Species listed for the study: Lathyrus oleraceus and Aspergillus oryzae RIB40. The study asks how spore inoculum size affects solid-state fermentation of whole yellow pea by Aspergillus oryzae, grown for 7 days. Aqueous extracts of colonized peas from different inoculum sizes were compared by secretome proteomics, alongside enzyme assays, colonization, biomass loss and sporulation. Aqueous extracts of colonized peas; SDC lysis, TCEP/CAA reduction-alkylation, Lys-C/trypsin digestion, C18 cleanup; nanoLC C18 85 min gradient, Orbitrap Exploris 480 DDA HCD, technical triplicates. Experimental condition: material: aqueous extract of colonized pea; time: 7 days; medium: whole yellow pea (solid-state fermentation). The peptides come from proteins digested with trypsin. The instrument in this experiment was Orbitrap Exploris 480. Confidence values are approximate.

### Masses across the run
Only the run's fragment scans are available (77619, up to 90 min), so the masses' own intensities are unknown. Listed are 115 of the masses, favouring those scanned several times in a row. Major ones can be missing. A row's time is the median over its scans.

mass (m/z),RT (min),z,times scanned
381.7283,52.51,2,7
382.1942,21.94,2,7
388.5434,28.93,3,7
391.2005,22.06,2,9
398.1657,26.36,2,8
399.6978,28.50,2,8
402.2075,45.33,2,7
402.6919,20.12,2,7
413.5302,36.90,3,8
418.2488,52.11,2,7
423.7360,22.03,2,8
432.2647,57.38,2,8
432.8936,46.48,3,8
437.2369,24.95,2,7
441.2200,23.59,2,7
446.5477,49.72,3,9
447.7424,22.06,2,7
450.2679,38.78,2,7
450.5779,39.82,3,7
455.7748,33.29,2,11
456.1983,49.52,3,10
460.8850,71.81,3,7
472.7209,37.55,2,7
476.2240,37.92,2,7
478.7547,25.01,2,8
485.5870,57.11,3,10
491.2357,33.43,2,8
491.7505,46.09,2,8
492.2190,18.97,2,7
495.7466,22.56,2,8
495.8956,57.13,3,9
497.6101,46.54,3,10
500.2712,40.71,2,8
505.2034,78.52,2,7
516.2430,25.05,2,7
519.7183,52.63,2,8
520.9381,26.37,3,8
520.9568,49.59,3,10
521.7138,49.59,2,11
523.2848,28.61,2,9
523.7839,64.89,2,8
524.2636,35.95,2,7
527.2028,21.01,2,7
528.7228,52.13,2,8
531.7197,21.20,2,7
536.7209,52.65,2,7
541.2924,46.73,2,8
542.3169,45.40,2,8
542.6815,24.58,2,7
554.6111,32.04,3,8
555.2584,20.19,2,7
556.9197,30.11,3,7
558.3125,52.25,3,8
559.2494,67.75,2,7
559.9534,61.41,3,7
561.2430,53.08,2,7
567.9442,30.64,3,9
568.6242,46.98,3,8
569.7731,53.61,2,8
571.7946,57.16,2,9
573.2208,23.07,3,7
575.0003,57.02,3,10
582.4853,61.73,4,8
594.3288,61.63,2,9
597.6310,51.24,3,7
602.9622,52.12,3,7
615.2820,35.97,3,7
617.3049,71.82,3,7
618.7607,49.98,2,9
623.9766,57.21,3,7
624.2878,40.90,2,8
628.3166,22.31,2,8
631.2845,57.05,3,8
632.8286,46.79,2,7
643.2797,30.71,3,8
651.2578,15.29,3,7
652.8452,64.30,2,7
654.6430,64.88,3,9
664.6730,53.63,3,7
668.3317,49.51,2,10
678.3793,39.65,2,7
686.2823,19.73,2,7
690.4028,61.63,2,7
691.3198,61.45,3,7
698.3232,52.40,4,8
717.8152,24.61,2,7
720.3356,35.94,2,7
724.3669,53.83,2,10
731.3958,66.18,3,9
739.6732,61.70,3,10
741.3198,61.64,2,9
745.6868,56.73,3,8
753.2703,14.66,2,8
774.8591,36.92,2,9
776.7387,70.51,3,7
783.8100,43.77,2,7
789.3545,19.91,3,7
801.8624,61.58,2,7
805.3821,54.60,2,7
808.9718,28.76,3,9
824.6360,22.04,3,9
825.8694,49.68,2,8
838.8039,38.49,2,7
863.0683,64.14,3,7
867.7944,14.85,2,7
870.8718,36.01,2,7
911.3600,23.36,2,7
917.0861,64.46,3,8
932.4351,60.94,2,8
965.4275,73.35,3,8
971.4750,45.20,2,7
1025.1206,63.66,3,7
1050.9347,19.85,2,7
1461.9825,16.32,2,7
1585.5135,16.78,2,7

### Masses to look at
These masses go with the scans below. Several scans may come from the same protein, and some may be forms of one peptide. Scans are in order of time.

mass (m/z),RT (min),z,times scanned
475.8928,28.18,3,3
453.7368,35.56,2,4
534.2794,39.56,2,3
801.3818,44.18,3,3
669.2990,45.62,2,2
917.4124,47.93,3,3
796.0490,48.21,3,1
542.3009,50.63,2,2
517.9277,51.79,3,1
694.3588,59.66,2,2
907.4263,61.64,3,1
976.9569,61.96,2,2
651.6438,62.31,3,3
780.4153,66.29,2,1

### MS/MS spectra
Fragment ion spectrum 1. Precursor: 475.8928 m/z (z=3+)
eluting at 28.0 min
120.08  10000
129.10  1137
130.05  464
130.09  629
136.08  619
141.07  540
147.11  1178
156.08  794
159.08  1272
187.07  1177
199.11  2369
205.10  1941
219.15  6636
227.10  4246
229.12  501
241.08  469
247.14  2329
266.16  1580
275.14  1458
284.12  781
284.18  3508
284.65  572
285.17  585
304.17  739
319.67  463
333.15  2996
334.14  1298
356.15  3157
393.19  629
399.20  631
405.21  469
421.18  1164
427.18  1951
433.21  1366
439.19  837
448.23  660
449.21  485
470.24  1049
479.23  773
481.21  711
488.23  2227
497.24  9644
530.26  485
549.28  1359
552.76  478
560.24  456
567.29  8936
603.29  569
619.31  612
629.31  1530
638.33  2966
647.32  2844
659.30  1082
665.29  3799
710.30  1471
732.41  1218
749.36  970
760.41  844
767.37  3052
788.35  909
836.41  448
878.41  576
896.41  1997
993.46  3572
Putative peptide: VFGEPEEAPADHK
Assignment confidence: very strong
Also possible: -
Fragment annotation: 120.08 immonium F; 129.10 y1-H2O; 130.09 y1-NH3; 147.11 y1; 159.08 internal GE-CO; 187.07 internal GE; 199.11 internal EP-CO; 205.10 internal FG; 219.15 a2; 227.10 internal EP; 247.14 b2; 266.16 y2-H2O; 275.14 y5-H2O²⁺; 284.12 internal GEP; 304.17 b3; 319.67 y6²⁺; 334.14 internal FGE; 356.15 internal EPE; 399.20 y3; 405.21 a4; 421.18 internal PADH; 427.18 internal PEEA; 433.21 b4; 470.24 y4; 488.23 y9-H2O²⁺; 497.24 y9²⁺; 530.26 b5; 549.28 y5-H2O; 552.76 y10-H2O²⁺; 567.29 y5; 638.33 y6; 659.30 b6; 749.36 y7-H2O; 767.37 y7; 788.35 b7; 878.41 y8-H2O; 896.41 y8; 993.46 y9

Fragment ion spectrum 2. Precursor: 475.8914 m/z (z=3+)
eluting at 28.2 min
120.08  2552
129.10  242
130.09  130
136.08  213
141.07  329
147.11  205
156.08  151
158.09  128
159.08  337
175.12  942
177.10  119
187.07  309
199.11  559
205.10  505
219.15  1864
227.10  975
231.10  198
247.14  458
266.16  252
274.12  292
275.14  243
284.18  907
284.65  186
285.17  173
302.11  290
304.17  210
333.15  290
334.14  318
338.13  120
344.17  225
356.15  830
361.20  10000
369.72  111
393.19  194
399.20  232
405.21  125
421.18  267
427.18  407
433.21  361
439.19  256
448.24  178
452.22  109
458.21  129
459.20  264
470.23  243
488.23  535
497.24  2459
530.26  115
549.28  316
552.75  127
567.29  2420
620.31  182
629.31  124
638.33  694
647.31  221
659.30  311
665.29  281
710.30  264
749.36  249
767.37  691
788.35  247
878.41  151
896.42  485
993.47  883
Same precursor as scan 1 and at about the same time. Shared peaks include that scan's y3, y4, y5, y6, y7, y8, y9 and y9²⁺.
Putative peptide: VFGEPEEAPADHK
Assignment confidence: very strong
Also possible: -
Fragment annotation: 120.08 immonium F; 129.10 y1-H2O; 130.09 y1-NH3; 147.11 y1; 159.08 internal GE-CO; 177.10 internal FG-CO; 187.07 internal GE; 199.11 internal EP-CO; 205.10 internal FG; 219.15 a2; 227.10 internal EP; 247.14 b2; 266.16 y2-H2O; 275.14 y5-H2O²⁺; 284.18 y2; 304.17 b3; 338.13 internal EPE-H2O; 356.15 internal EPE; 399.20 y3; 405.21 a4; 421.18 internal PADH; 427.18 internal PEEA; 433.21 b4; 452.22 y4-H2O; 470.23 y4; 488.23 y9-H2O²⁺; 497.24 y9²⁺; 530.26 b5; 549.28 y5-H2O; 552.75 y10-H2O²⁺; 567.29 y5; 620.31 y6-H2O; 638.33 y6; 659.30 b6; 749.36 y7-H2O; 767.37 y7; 788.35 b7; 878.41 y8-H2O; 896.42 y8; 993.47 y9

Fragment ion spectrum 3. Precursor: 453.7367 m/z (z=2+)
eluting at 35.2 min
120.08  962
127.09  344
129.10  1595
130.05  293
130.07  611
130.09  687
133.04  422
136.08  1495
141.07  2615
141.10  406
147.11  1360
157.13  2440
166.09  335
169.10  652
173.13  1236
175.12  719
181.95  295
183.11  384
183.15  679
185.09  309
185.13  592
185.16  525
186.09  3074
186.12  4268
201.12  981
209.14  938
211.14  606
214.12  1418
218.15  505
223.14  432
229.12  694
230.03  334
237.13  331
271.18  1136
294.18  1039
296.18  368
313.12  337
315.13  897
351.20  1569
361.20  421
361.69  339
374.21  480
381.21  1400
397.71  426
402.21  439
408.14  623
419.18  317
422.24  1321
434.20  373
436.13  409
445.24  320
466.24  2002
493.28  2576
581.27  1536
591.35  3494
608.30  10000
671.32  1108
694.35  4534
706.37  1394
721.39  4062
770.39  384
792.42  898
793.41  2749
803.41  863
Putative peptide: GGAIDAAGFK
Assignment confidence: very strong
Also possible: -
Fragment annotation: 120.08 immonium F; 129.10 y1-H2O; 130.09 y1-NH3; 147.11 y1; 186.09 b3; 294.18 y2; 315.13 internal DAAG; 351.20 y3; 361.20 y7²⁺; 422.24 y4; 493.28 y5; 608.30 y6; 721.39 y7; 792.42 y8

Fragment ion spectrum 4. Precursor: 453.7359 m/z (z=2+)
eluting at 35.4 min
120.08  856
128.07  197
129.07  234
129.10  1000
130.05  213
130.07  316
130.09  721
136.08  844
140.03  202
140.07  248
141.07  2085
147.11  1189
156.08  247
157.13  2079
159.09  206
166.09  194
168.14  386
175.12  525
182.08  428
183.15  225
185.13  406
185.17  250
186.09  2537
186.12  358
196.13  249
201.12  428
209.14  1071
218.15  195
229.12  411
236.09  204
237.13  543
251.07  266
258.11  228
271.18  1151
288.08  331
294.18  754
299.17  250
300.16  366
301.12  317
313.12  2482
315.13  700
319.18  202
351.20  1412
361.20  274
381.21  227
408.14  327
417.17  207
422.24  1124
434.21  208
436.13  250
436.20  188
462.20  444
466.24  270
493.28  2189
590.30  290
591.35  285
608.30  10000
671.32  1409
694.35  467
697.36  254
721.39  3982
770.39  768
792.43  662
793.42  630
The same precursor as scan 3 and at about the same time. Recurring here: that scan's y1, y2, y3, y4, y5, y6, y7 and y7²⁺.
Putative peptide: GGAIDAAGFK
Assignment confidence: very strong
Also possible: -
Fragment annotation: 120.08 immonium F; 129.07 internal GA; 129.10 y1-H2O; 130.09 y1-NH3; 147.11 y1; 157.13 internal AI-CO; 185.13 internal AI; 186.09 b3; 201.12 internal ID-CO; 229.12 internal ID; 258.11 internal DAA; 271.18 a4; 294.18 y2; 299.17 b4; 300.16 internal AID; 315.13 internal DAAG; 351.20 y3; 361.20 y7²⁺; 422.24 y4; 493.28 y5; 590.30 y6-H2O; 608.30 y6; 721.39 y7

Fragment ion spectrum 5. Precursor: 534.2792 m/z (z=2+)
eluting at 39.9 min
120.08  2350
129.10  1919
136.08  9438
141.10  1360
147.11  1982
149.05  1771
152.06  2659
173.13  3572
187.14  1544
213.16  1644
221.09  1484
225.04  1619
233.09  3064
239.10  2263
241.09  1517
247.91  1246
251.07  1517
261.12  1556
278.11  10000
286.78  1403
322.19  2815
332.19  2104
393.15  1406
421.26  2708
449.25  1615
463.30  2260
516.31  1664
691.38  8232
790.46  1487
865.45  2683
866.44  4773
Putative peptide: YNVPYVANK
Assignment confidence: very strong
Also possible: -
Fragment annotation: 129.10 y1-H2O; 136.08 immonium Y; 147.11 y1; 278.11 b2; 332.19 y3; 691.38 y6; 790.46 y7

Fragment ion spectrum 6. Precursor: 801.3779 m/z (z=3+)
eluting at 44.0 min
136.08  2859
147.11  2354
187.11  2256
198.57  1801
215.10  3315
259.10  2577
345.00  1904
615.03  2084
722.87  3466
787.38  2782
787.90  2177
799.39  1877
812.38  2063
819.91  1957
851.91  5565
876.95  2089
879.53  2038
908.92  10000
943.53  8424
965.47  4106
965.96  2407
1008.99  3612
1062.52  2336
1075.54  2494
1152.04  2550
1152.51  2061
Putative peptide: VDGNSLNEEGSGYHPTPIM[+15.9949]LQK
Assignment confidence: strong
Also possible: -
Fragment annotation: 136.08 immonium Y; 147.11 y1; 187.11 a2; 215.10 b2; 259.10 internal GNS; 722.87 y13²⁺; 787.38 y14²⁺; 851.91 y15²⁺; 879.53 y8-CH4SO; 908.92 y16²⁺; 943.53 y8; 965.47 y17²⁺; 1008.99 y18²⁺; 1152.04 y21²⁺

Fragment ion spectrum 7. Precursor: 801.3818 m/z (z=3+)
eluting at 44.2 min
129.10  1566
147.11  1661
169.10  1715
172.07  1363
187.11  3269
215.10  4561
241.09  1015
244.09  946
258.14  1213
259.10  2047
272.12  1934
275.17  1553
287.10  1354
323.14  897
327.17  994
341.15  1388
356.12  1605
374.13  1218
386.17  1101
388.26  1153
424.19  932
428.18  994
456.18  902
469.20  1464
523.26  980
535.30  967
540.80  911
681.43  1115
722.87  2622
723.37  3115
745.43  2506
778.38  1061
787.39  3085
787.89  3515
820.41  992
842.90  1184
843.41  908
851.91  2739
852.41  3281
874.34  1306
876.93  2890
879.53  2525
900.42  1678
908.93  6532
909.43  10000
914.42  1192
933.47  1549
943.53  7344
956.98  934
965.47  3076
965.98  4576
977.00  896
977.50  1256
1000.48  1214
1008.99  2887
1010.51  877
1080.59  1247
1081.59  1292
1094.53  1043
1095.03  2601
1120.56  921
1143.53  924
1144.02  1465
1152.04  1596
The same precursor as scan 6 and at about the same time. Shared peaks include that scan's y8, y13²⁺, y14²⁺, y15²⁺, y16²⁺, y17²⁺, y18²⁺ and y21²⁺.
Putative peptide: VDGNSLNEEGSGYHPTPIM[+15.9949]LQK
Assignment confidence: very strong
Also possible: -
Fragment annotation: 129.10 y1-H2O; 147.11 y1; 172.07 internal GN; 187.11 a2; 215.10 b2; 241.09 internal GNS-H2O; 244.09 internal NE; 258.14 y2-NH3; 259.10 internal GNS; 272.12 b3; 275.17 y2; 287.10 internal DGN; 374.13 internal DGNS; 386.17 b4; 388.26 y3; 540.80 y9²⁺; 681.43 y6-CH4SO; 722.87 y13²⁺; 723.37 y13²⁺ M+1; 745.43 y6; 778.38 y14-H2O²⁺; 787.39 y14²⁺; 787.89 y14²⁺ M+1; 842.90 y15-H2O²⁺; 851.91 y15²⁺; 852.41 y15²⁺ M+1; 876.93 y16-CH4SO²⁺; 879.53 y8-CH4SO; 900.42 y16-NH3²⁺; 908.93 y16²⁺; 909.43 y16²⁺ M+1; 933.47 y17-CH4SO²⁺; 943.53 y8; 965.47 y17²⁺; 965.98 y17²⁺ M+1; 977.00 y18-CH4SO²⁺; 977.50 y18-CH4SO²⁺ M+1; 1000.48 y18-NH3²⁺; 1008.99 y18²⁺; 1080.59 y9; 1081.59 y9 M+1; 1094.53 y20²⁺; 1143.53 y21-NH3²⁺; 1152.04 y21²⁺

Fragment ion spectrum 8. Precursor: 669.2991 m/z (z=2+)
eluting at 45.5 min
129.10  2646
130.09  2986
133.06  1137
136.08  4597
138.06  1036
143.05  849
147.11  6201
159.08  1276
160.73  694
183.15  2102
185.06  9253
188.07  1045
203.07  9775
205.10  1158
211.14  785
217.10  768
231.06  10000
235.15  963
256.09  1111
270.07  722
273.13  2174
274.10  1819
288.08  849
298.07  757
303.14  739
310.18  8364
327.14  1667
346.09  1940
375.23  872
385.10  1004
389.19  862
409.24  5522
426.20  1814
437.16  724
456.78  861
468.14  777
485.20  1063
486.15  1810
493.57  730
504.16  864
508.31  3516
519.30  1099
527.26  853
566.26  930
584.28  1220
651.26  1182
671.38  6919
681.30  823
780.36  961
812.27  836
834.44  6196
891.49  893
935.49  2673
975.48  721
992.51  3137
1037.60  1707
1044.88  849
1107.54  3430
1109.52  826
Putative peptide: DDDGTYYVVYK
Assignment confidence: very strong
Also possible: -
Fragment annotation: 129.10 y1-H2O; 130.09 y1-NH3; 136.08 immonium Y; 147.11 y1; 159.08 internal GT; 203.07 a2; 231.06 b2; 256.09 internal DGT-H2O; 274.10 internal DGT; 288.08 internal DDG; 310.18 y2; 327.14 internal YY; 346.09 b3; 385.10 b4-H2O; 409.24 y3; 426.20 internal YYV; 485.20 internal GTYY; 486.15 b5-H2O; 504.16 b5; 508.31 y4; 671.38 y5; 812.27 b7-H2O; 834.44 y6; 935.49 y7; 975.48 y8-NH3; 992.51 y8; 1107.54 y9

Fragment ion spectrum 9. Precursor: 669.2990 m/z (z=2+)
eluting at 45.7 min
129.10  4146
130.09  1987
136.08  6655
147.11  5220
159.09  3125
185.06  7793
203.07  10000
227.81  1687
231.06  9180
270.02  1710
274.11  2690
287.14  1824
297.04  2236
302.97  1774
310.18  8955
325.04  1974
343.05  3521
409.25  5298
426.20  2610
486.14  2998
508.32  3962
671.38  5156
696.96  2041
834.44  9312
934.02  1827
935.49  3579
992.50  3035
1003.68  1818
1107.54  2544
The same precursor as scan 8 and at about the same time. The peaks in common include that scan's y2, y3, y4, y5, y6, y7, y8 and y9.
Putative peptide: DDDGTYYVVYK
Assignment confidence: very strong
Also possible: -
Fragment annotation: 129.10 y1-H2O; 130.09 y1-NH3; 136.08 immonium Y; 147.11 y1; 203.07 a2; 231.06 b2; 274.11 internal DGT; 310.18 y2; 409.25 y3; 426.20 internal YYV; 486.14 b5-H2O; 508.32 y4; 671.38 y5; 834.44 y6; 935.49 y7; 992.50 y8; 1107.54 y9

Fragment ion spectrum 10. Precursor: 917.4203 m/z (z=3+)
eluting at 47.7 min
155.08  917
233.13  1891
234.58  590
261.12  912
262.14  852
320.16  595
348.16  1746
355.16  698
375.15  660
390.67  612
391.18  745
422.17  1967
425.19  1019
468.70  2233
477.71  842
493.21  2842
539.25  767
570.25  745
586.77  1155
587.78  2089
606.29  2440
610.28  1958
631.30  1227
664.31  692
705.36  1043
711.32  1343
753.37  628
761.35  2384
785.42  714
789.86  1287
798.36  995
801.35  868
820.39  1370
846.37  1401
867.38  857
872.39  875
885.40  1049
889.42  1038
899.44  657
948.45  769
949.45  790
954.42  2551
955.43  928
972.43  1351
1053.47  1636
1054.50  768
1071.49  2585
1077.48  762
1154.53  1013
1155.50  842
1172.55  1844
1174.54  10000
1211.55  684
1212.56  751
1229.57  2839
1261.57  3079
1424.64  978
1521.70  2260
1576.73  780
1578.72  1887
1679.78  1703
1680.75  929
Putative peptide: HC[+57.0215]IGAATSSSVTGPYSPEQDVLAC[+57.0215]DK
Assignment confidence: very strong
Also possible: -
Fragment annotation: 155.08 internal GP; 233.13 internal PY-CO; 261.12 internal PY; 262.14 y2; 348.16 internal PYS; 390.67 b8-H2O²⁺; 422.17 y3; 477.71 b10-H2O²⁺; 493.21 y4; 539.25 b5; 586.77 b12²⁺; 587.78 y10²⁺; 606.29 y5; 610.28 b6; 631.30 y11²⁺; 705.36 y6; 711.32 b7; 761.35 y13²⁺; 789.86 y14²⁺; 798.36 b8; 820.39 y7; 867.38 b9-H2O; 885.40 b9; 948.45 y8; 949.45 y8 M+1; 954.42 b10-H2O; 972.43 b10; 1053.47 b11-H2O; 1071.49 b11; 1077.48 y9; 1154.53 b12-H2O; 1172.55 b12; 1174.54 y10; 1211.55 b13-H2O; 1212.56 b13-H2O M+1; 1229.57 b13; 1261.57 y11; 1424.64 y12; 1521.70 y13; 1576.73 b16; 1578.72 y14; 1679.78 y15

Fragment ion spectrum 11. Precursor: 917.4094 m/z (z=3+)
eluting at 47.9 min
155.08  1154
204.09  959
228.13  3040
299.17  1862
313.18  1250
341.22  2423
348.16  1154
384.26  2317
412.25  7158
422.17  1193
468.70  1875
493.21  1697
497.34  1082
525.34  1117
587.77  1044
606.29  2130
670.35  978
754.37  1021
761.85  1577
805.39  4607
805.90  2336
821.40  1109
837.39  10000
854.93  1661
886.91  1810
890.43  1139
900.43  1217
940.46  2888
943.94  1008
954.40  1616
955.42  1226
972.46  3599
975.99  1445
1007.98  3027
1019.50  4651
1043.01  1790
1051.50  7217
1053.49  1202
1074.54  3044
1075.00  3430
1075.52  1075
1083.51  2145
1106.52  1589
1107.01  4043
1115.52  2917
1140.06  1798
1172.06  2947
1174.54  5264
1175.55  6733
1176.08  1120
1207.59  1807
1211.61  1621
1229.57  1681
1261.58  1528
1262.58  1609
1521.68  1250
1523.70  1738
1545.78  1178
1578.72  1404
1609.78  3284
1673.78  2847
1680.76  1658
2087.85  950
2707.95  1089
The same precursor as scan 10 and at about the same time. The peaks in common include scan 10's y3, y4, y5, y10, y10²⁺, y11, y13 and y14.
Putative peptide: HC[+57.0215]IGAATSSSVTGPYSPEQDVLAC[+57.0215]DK
Assignment confidence: strong
Also possible: -
Fragment annotation: 348.16 internal PYS; 422.17 y3; 493.21 y4; 587.77 y10²⁺; 606.29 y5; 837.39 b17²⁺; 954.40 b10-H2O; 1053.49 b11-H2O; 1106.52 y21²⁺; 1174.54 y10; 1175.55 y10 M+1; 1229.57 b13; 1261.58 y11; 1262.58 y11 M+1; 1521.68 y13; 1578.72 y14; 1673.78 b17

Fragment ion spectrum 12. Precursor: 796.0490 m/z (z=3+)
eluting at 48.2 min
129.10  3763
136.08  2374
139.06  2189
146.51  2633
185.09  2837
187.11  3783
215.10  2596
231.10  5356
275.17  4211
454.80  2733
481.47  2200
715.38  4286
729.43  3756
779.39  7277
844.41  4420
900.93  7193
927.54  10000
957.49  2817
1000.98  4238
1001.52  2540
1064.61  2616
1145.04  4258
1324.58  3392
Compared with scan 6, the neutral mass is about 15.99 Da lighter. Shared peaks include that scan's b2. Moved by the same mass, divided by the ion's charge: scan 6's y8 to 927.54, y14²⁺ to 779.39, y16²⁺ to 900.93, y17²⁺ to 957.49, y18²⁺ to 1000.98.
Putative peptide: VDGNSLNEEGSGYHPTPIMLQK
Assignment confidence: strong
Also possible: -
Fragment annotation: 129.10 y1-H2O; 136.08 immonium Y; 187.11 a2; 215.10 b2; 275.17 y2; 729.43 y6; 779.39 y14²⁺; 900.93 y16²⁺; 927.54 y8; 957.49 y17²⁺; 1000.98 y18²⁺

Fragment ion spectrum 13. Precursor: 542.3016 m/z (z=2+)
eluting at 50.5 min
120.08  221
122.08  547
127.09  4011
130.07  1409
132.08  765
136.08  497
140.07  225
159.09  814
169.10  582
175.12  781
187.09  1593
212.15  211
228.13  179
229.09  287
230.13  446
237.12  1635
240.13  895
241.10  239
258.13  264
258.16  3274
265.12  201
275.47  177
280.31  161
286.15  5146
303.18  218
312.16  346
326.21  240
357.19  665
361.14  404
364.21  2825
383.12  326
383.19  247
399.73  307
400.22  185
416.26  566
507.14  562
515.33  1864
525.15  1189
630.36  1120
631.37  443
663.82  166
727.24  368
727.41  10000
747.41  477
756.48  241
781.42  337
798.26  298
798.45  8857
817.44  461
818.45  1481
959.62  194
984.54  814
Putative peptide: VWAPDVIQR
Assignment confidence: very strong
Also possible: -
Fragment annotation: 159.09 immonium W; 169.10 internal AP; 175.12 y1; 230.13 internal WA-CO; 258.13 internal WA; 258.16 a2; 286.15 b2; 303.18 y2; 312.16 internal PDV; 357.19 b3; 364.21 y6²⁺; 383.19 internal APDV; 399.73 y7²⁺; 416.26 y3; 515.33 y4; 630.36 y5; 727.41 y6; 781.42 b7; 798.45 y7; 984.54 y8

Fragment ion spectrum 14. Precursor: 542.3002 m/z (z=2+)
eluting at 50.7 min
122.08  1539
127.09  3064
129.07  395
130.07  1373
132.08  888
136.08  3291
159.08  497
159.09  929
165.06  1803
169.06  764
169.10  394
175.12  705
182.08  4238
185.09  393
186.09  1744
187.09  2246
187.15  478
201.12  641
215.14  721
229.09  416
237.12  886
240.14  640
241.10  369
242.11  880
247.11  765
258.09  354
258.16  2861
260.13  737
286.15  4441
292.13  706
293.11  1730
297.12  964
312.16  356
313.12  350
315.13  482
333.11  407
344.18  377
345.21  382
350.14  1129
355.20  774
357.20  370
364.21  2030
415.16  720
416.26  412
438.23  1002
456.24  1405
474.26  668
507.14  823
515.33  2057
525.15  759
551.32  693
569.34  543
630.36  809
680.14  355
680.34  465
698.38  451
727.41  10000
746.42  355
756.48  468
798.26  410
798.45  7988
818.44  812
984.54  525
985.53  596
The same precursor as scan 13 and at about the same time. The peaks in common include scan 13's y1, y3, y4, y5, y6, y6²⁺, y7 and y8.
Putative peptide: VWAPDVIQR
Assignment confidence: very strong
Also possible: -
Fragment annotation: 159.09 immonium W; 169.10 internal AP; 175.12 y1; 258.16 a2; 286.15 b2; 312.16 internal PDV; 355.20 y6-H2O²⁺; 357.20 b3; 364.21 y6²⁺; 416.26 y3; 456.24 internal DVIQ; 515.33 y4; 630.36 y5; 727.41 y6; 798.45 y7; 984.54 y8

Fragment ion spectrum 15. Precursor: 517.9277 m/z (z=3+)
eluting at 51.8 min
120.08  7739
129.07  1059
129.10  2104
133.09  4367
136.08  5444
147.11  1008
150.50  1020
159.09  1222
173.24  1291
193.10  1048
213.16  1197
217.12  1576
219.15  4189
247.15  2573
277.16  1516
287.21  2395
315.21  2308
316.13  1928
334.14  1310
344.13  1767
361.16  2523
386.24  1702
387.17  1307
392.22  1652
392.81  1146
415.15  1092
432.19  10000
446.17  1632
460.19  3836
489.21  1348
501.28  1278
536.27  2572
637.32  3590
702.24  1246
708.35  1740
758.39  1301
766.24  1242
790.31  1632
Putative peptide: FVIYYSAATSGTGSK
Assignment confidence: strong
Also possible: -
Fragment annotation: 120.08 immonium F; 129.10 y1-H2O; 136.08 immonium Y; 147.11 y1; 217.12 y2-NH3; 219.15 a2; 247.15 b2; 392.22 y4; 536.27 y6; 637.32 y7; 708.35 y8

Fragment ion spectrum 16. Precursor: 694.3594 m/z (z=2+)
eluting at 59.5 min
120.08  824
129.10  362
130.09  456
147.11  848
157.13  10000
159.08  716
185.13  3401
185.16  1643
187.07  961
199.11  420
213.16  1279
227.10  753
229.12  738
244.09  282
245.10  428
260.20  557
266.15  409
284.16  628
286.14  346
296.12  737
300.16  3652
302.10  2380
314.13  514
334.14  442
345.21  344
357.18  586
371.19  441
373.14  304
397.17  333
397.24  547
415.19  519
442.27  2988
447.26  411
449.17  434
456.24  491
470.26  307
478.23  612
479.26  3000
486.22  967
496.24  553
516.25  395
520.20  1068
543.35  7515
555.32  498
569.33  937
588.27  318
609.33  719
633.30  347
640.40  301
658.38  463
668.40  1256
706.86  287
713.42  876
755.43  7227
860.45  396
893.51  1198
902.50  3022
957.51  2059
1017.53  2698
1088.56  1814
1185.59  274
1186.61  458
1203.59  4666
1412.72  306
Putative peptide: AIDADFPDPSVIK
Assignment confidence: very strong
Also possible: -
Fragment annotation: 120.08 immonium F; 129.10 y1-H2O; 130.09 y1-NH3; 147.11 y1; 157.13 a2; 159.08 internal DA-CO; 185.13 b2; 185.16 internal VI-CO; 187.07 internal DA; 213.16 internal VI; 229.12 internal ID; 260.20 y2; 266.15 internal PSV-H2O; 284.16 internal PSV; 300.16 b3; 302.10 internal DAD; 334.14 internal ADF; 371.19 b4; 397.17 internal PDPS; 397.24 internal PSVI; 449.17 internal DADF; 486.22 b5; 496.24 internal PDPSV; 543.35 y5; 609.33 internal PDPSVI; 658.38 y6; 755.43 y7; 902.50 y8; 1017.53 y9; 1088.56 y10; 1185.59 y11-H2O; 1203.59 y11

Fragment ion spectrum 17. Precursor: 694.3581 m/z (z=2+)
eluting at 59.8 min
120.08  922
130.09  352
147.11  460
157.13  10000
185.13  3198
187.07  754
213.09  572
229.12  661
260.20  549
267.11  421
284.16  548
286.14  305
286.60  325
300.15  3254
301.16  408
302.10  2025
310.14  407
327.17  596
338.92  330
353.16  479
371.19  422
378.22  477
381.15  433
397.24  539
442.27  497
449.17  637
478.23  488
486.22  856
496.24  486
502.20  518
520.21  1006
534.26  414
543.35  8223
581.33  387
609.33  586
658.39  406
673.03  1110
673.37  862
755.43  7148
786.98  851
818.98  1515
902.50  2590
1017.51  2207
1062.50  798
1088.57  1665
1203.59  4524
The same precursor as scan 16 and at about the same time. The peaks in common include that scan's y2, y5, y6, y7, y8, y9, y10 and y11.
Putative peptide: AIDADFPDPSVIK
Assignment confidence: very strong
Also possible: -
Fragment annotation: 120.08 immonium F; 130.09 y1-NH3; 147.11 y1; 157.13 a2; 185.13 b2; 187.07 internal DA; 213.09 internal PD; 229.12 internal ID; 260.20 y2; 284.16 internal PSV; 300.15 b3; 302.10 internal DAD; 310.14 internal PDP; 371.19 b4; 378.22 y7²⁺; 397.24 internal PSVI; 449.17 internal DADF; 486.22 b5; 496.24 internal PDPSV; 543.35 y5; 658.39 y6; 755.43 y7; 902.50 y8; 1017.51 y9; 1088.57 y10; 1203.59 y11

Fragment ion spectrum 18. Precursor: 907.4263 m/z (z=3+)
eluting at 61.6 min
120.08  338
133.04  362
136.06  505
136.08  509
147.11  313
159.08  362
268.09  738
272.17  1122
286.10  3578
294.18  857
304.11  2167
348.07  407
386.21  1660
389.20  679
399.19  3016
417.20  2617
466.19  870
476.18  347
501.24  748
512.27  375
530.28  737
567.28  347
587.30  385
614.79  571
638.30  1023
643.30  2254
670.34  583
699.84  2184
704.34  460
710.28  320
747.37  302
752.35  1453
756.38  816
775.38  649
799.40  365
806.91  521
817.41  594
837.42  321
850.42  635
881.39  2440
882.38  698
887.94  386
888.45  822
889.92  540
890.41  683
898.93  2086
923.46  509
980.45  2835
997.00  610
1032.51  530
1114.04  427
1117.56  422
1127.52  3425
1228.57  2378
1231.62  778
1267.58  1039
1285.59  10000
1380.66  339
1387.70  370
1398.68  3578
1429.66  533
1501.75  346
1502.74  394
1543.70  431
Putative peptide: TGDGYYAFATTANGVNTQIAHSADFK
Assignment confidence: strong
Also possible: -
Fragment annotation: 120.08 immonium F; 136.08 immonium Y; 147.11 y1; 159.08 b2; 294.18 y2; 476.18 b5-H2O; 567.28 y5; 704.34 y6; 710.28 b7-H2O; 775.38 y7; 837.42 y16²⁺; 887.94 y17²⁺; 888.45 y8; 923.46 y18²⁺; 997.00 y19²⁺; 1032.51 y20²⁺; 1114.04 y21²⁺; 1117.56 y10; 1231.62 y11; 1387.70 y13; 1501.75 y14

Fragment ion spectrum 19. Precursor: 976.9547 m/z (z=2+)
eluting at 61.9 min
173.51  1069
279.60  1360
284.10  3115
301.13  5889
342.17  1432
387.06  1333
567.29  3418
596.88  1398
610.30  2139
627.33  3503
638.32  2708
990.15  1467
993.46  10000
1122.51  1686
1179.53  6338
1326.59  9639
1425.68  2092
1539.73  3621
Relative to scan 1, the neutral mass is about 527.24 Da heavier. The peaks in common include that scan's y5, y6 and y9.
Putative peptide: WNINVFGEPEEAPADHK
Assignment confidence: very strong
Also possible: -
Fragment annotation: 284.10 b2-NH3; 301.13 b2; 567.29 y5; 610.30 b5-NH3; 627.33 b5; 638.32 y6; 993.46 y9; 1122.51 y10; 1179.53 y11; 1326.59 y12; 1425.68 y13; 1539.73 y14

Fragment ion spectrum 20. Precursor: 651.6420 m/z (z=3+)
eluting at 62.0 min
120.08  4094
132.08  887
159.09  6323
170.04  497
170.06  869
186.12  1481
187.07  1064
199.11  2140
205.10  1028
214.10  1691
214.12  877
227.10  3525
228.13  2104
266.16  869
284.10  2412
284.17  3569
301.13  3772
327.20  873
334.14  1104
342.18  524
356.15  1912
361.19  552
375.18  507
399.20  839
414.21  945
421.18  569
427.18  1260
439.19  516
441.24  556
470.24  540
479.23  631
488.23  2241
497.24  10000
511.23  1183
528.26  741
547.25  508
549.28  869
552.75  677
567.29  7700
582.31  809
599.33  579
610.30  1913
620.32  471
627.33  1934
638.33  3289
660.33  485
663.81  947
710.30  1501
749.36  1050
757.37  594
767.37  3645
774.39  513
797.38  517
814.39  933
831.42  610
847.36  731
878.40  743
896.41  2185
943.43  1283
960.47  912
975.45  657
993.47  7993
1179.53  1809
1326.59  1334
Same neutral mass as scan 19, at another charge and at about the same time. Recurring here: scan 19's b2, b5, y5, y6, y9, y11 and y12.
Putative peptide: WNINVFGEPEEAPADHK
Assignment confidence: very strong
Also possible: -
Fragment annotation: 120.08 immonium F; 159.09 immonium W; 186.12 internal NV-CO; 187.07 internal GE; 199.11 internal EP-CO; 205.10 internal FG; 214.12 internal NV; 227.10 internal EP; 228.13 internal NI; 266.16 y2-H2O; 284.10 b2-NH3; 284.17 y2; 301.13 b2; 327.20 internal INV; 334.14 internal FGE; 342.18 internal NIN; 356.15 internal EPE; 361.19 internal NVF; 375.18 y7-H2O²⁺; 399.20 y3; 414.21 b3; 421.18 internal PADH; 427.18 internal PEEA; 441.24 internal NINV; 470.24 y4; 488.23 y9-H2O²⁺; 497.24 y9²⁺; 511.23 b4-NH3; 528.26 b4; 549.28 y5-H2O; 552.75 y10-H2O²⁺; 567.29 y5; 610.30 b5-NH3; 620.32 y6-H2O; 627.33 b5; 638.33 y6; 663.81 y12²⁺; 749.36 y7-H2O; 757.37 b6-NH3; 767.37 y7; 774.39 b6; 814.39 b7-NH3; 831.42 b7; 878.40 y8-H2O; 896.41 y8; 943.43 b8-NH3; 975.45 y9-H2O; 993.47 y9; 1179.53 y11; 1326.59 y12

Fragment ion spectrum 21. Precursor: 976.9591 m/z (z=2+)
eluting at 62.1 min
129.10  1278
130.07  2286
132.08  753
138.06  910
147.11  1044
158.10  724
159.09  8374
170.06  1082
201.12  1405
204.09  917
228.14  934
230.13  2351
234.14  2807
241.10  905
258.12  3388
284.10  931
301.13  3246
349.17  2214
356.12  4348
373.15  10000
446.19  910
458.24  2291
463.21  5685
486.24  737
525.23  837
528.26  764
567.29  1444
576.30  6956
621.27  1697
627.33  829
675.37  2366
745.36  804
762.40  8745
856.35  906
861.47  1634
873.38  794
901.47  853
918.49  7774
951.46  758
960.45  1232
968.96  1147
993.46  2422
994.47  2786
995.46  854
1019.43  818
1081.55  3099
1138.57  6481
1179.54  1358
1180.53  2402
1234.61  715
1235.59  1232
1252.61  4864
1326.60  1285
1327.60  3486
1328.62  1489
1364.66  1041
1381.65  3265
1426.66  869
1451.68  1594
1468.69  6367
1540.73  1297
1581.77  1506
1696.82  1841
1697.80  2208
Same neutral mass as scan 20, in a different charge state and at about the same time. The peaks in common include scan 20's b2, b4, b5, y5, y9, y11 and y12.
Putative peptide: WNINVFGEPEEAPADHK
Assignment confidence: strong
Also possible: -
Fragment annotation: 129.10 y1-H2O; 147.11 y1; 159.09 immonium W; 284.10 b2-NH3; 301.13 b2; 528.26 b4; 567.29 y5; 627.33 b5; 960.45 b8; 993.46 y9; 994.47 y9 M+1; 1179.54 y11; 1326.60 y12

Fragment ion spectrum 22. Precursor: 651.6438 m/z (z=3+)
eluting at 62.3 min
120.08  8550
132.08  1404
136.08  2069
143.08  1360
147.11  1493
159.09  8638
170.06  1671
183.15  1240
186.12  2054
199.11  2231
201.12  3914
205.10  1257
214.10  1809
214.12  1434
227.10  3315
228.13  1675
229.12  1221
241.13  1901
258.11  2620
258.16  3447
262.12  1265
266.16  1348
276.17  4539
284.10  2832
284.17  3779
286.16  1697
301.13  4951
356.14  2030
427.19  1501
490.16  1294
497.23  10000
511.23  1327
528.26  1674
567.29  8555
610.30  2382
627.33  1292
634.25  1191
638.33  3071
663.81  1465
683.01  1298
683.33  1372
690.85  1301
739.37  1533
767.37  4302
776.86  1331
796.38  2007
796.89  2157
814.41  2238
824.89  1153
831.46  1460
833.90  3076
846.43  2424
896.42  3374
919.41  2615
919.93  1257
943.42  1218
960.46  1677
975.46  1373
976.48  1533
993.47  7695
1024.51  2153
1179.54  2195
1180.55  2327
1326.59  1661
The same precursor as scan 20 and at about the same time. Shared peaks include that scan's y6, y7, y8, y9, y9²⁺, y11, y12 and y12²⁺.
Putative peptide: WNINVFGEPEEAPADHK
Assignment confidence: very strong
Also possible: -
Fragment annotation: 120.08 immonium F; 147.11 y1; 159.09 immonium W; 186.12 internal NV-CO; 199.11 internal EP-CO; 205.10 internal FG; 214.12 internal NV; 227.10 internal EP; 228.13 internal NI; 266.16 y2-H2O; 284.10 b2-NH3; 284.17 y2; 301.13 b2; 497.23 y9²⁺; 511.23 b4-NH3; 528.26 b4; 567.29 y5; 610.30 b5-NH3; 627.33 b5; 638.33 y6; 663.81 y12²⁺; 767.37 y7; 814.41 b7-NH3; 896.42 y8; 943.42 b8-NH3; 960.46 b8; 975.46 y9-H2O; 993.47 y9; 1179.54 y11; 1180.55 y11 M+1; 1326.59 y12

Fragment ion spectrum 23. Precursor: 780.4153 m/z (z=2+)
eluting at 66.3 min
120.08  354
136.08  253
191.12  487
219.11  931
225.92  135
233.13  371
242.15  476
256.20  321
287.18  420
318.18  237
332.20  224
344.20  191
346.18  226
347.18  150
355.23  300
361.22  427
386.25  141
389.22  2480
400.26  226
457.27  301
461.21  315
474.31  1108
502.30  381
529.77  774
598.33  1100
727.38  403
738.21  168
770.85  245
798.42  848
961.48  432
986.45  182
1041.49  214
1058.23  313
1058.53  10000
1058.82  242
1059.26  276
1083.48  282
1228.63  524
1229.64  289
Putative peptide: AFLGIPYAEPATGPR
Assignment confidence: very strong
Also possible: -
Fragment annotation: 120.08 immonium F; 136.08 immonium Y; 191.12 a2; 219.11 b2; 318.18 internal FLG; 332.20 b3; 361.22 a4; 389.22 b4; 461.21 internal PYAE; 474.31 a5; 502.30 b5; 529.77 y10²⁺; 598.33 y6; 727.38 y7; 798.42 y8; 961.48 y9; 1041.49 y10-NH3; 1058.53 y10; 1228.63 y12

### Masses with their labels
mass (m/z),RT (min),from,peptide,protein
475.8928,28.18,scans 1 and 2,VFGEPEEAPADHK,D-xylose reductase [NAD(P)H] (Q2UHY1)
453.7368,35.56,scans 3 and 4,GGAIDAAGFK,"DNA, SC005 (Q2UTD2)"
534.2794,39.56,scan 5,YNVPYVANK,D-xylose reductase [NAD(P)H] (Q2UHY1)
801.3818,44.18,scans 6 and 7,VDGNSLNEEGSGYHPTPIM[+15.9949]LQK,"DNA, SC005 (Q2UTD2)"
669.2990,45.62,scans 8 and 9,DDDGTYYVVYK,"DNA, SC005 (Q2UTD2)"
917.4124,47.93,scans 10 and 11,HC[+57.0215]IGAATSSSVTGPYSPEQDVLAC[+57.0215]DK,"DNA, SC005 (Q2UTD2)"
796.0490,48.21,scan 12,VDGNSLNEEGSGYHPTPIMLQK,"DNA, SC005 (Q2UTD2)"
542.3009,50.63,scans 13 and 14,VWAPDVIQR,"DNA, SC005 (Q2UTD2)"
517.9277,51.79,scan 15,FVIYYSAATSGTGSK,"DNA, SC005 (Q2UTD2)"
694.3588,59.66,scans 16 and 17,AIDADFPDPSVIK,"DNA, SC005 (Q2UTD2)"
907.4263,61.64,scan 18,TGDGYYAFATTANGVNTQIAHSADFK,"DNA, SC005 (Q2UTD2)"
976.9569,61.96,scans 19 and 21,WNINVFGEPEEAPADHK,D-xylose reductase [NAD(P)H] (Q2UHY1)
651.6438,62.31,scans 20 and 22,WNINVFGEPEEAPADHK,D-xylose reductase [NAD(P)H] (Q2UHY1)
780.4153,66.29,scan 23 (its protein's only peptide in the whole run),AFLGIPYAEPATGPR,"DNA, SC011 (Q2U1C6) (rests on one peptide)"

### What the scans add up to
- Scans 1, 2, 5, 19, 20, 21 and 22: 3 peptides of D-xylose reductase [NAD(P)H] (AO090023000264, Q2UHY1). These scans cover residues 302-310 and 313-329 of its 332 residues.
- Scans 3, 4, 6, 7, 8, 9, 10, 11, 12, 13, 14, 15, 16, 17 and 18: 8 peptides of DNA, SC005 (AO090005000064, Q2UTD2). These scans cover residues 25-63, 89-97, 102-142 and 145-187 of its 322 residues.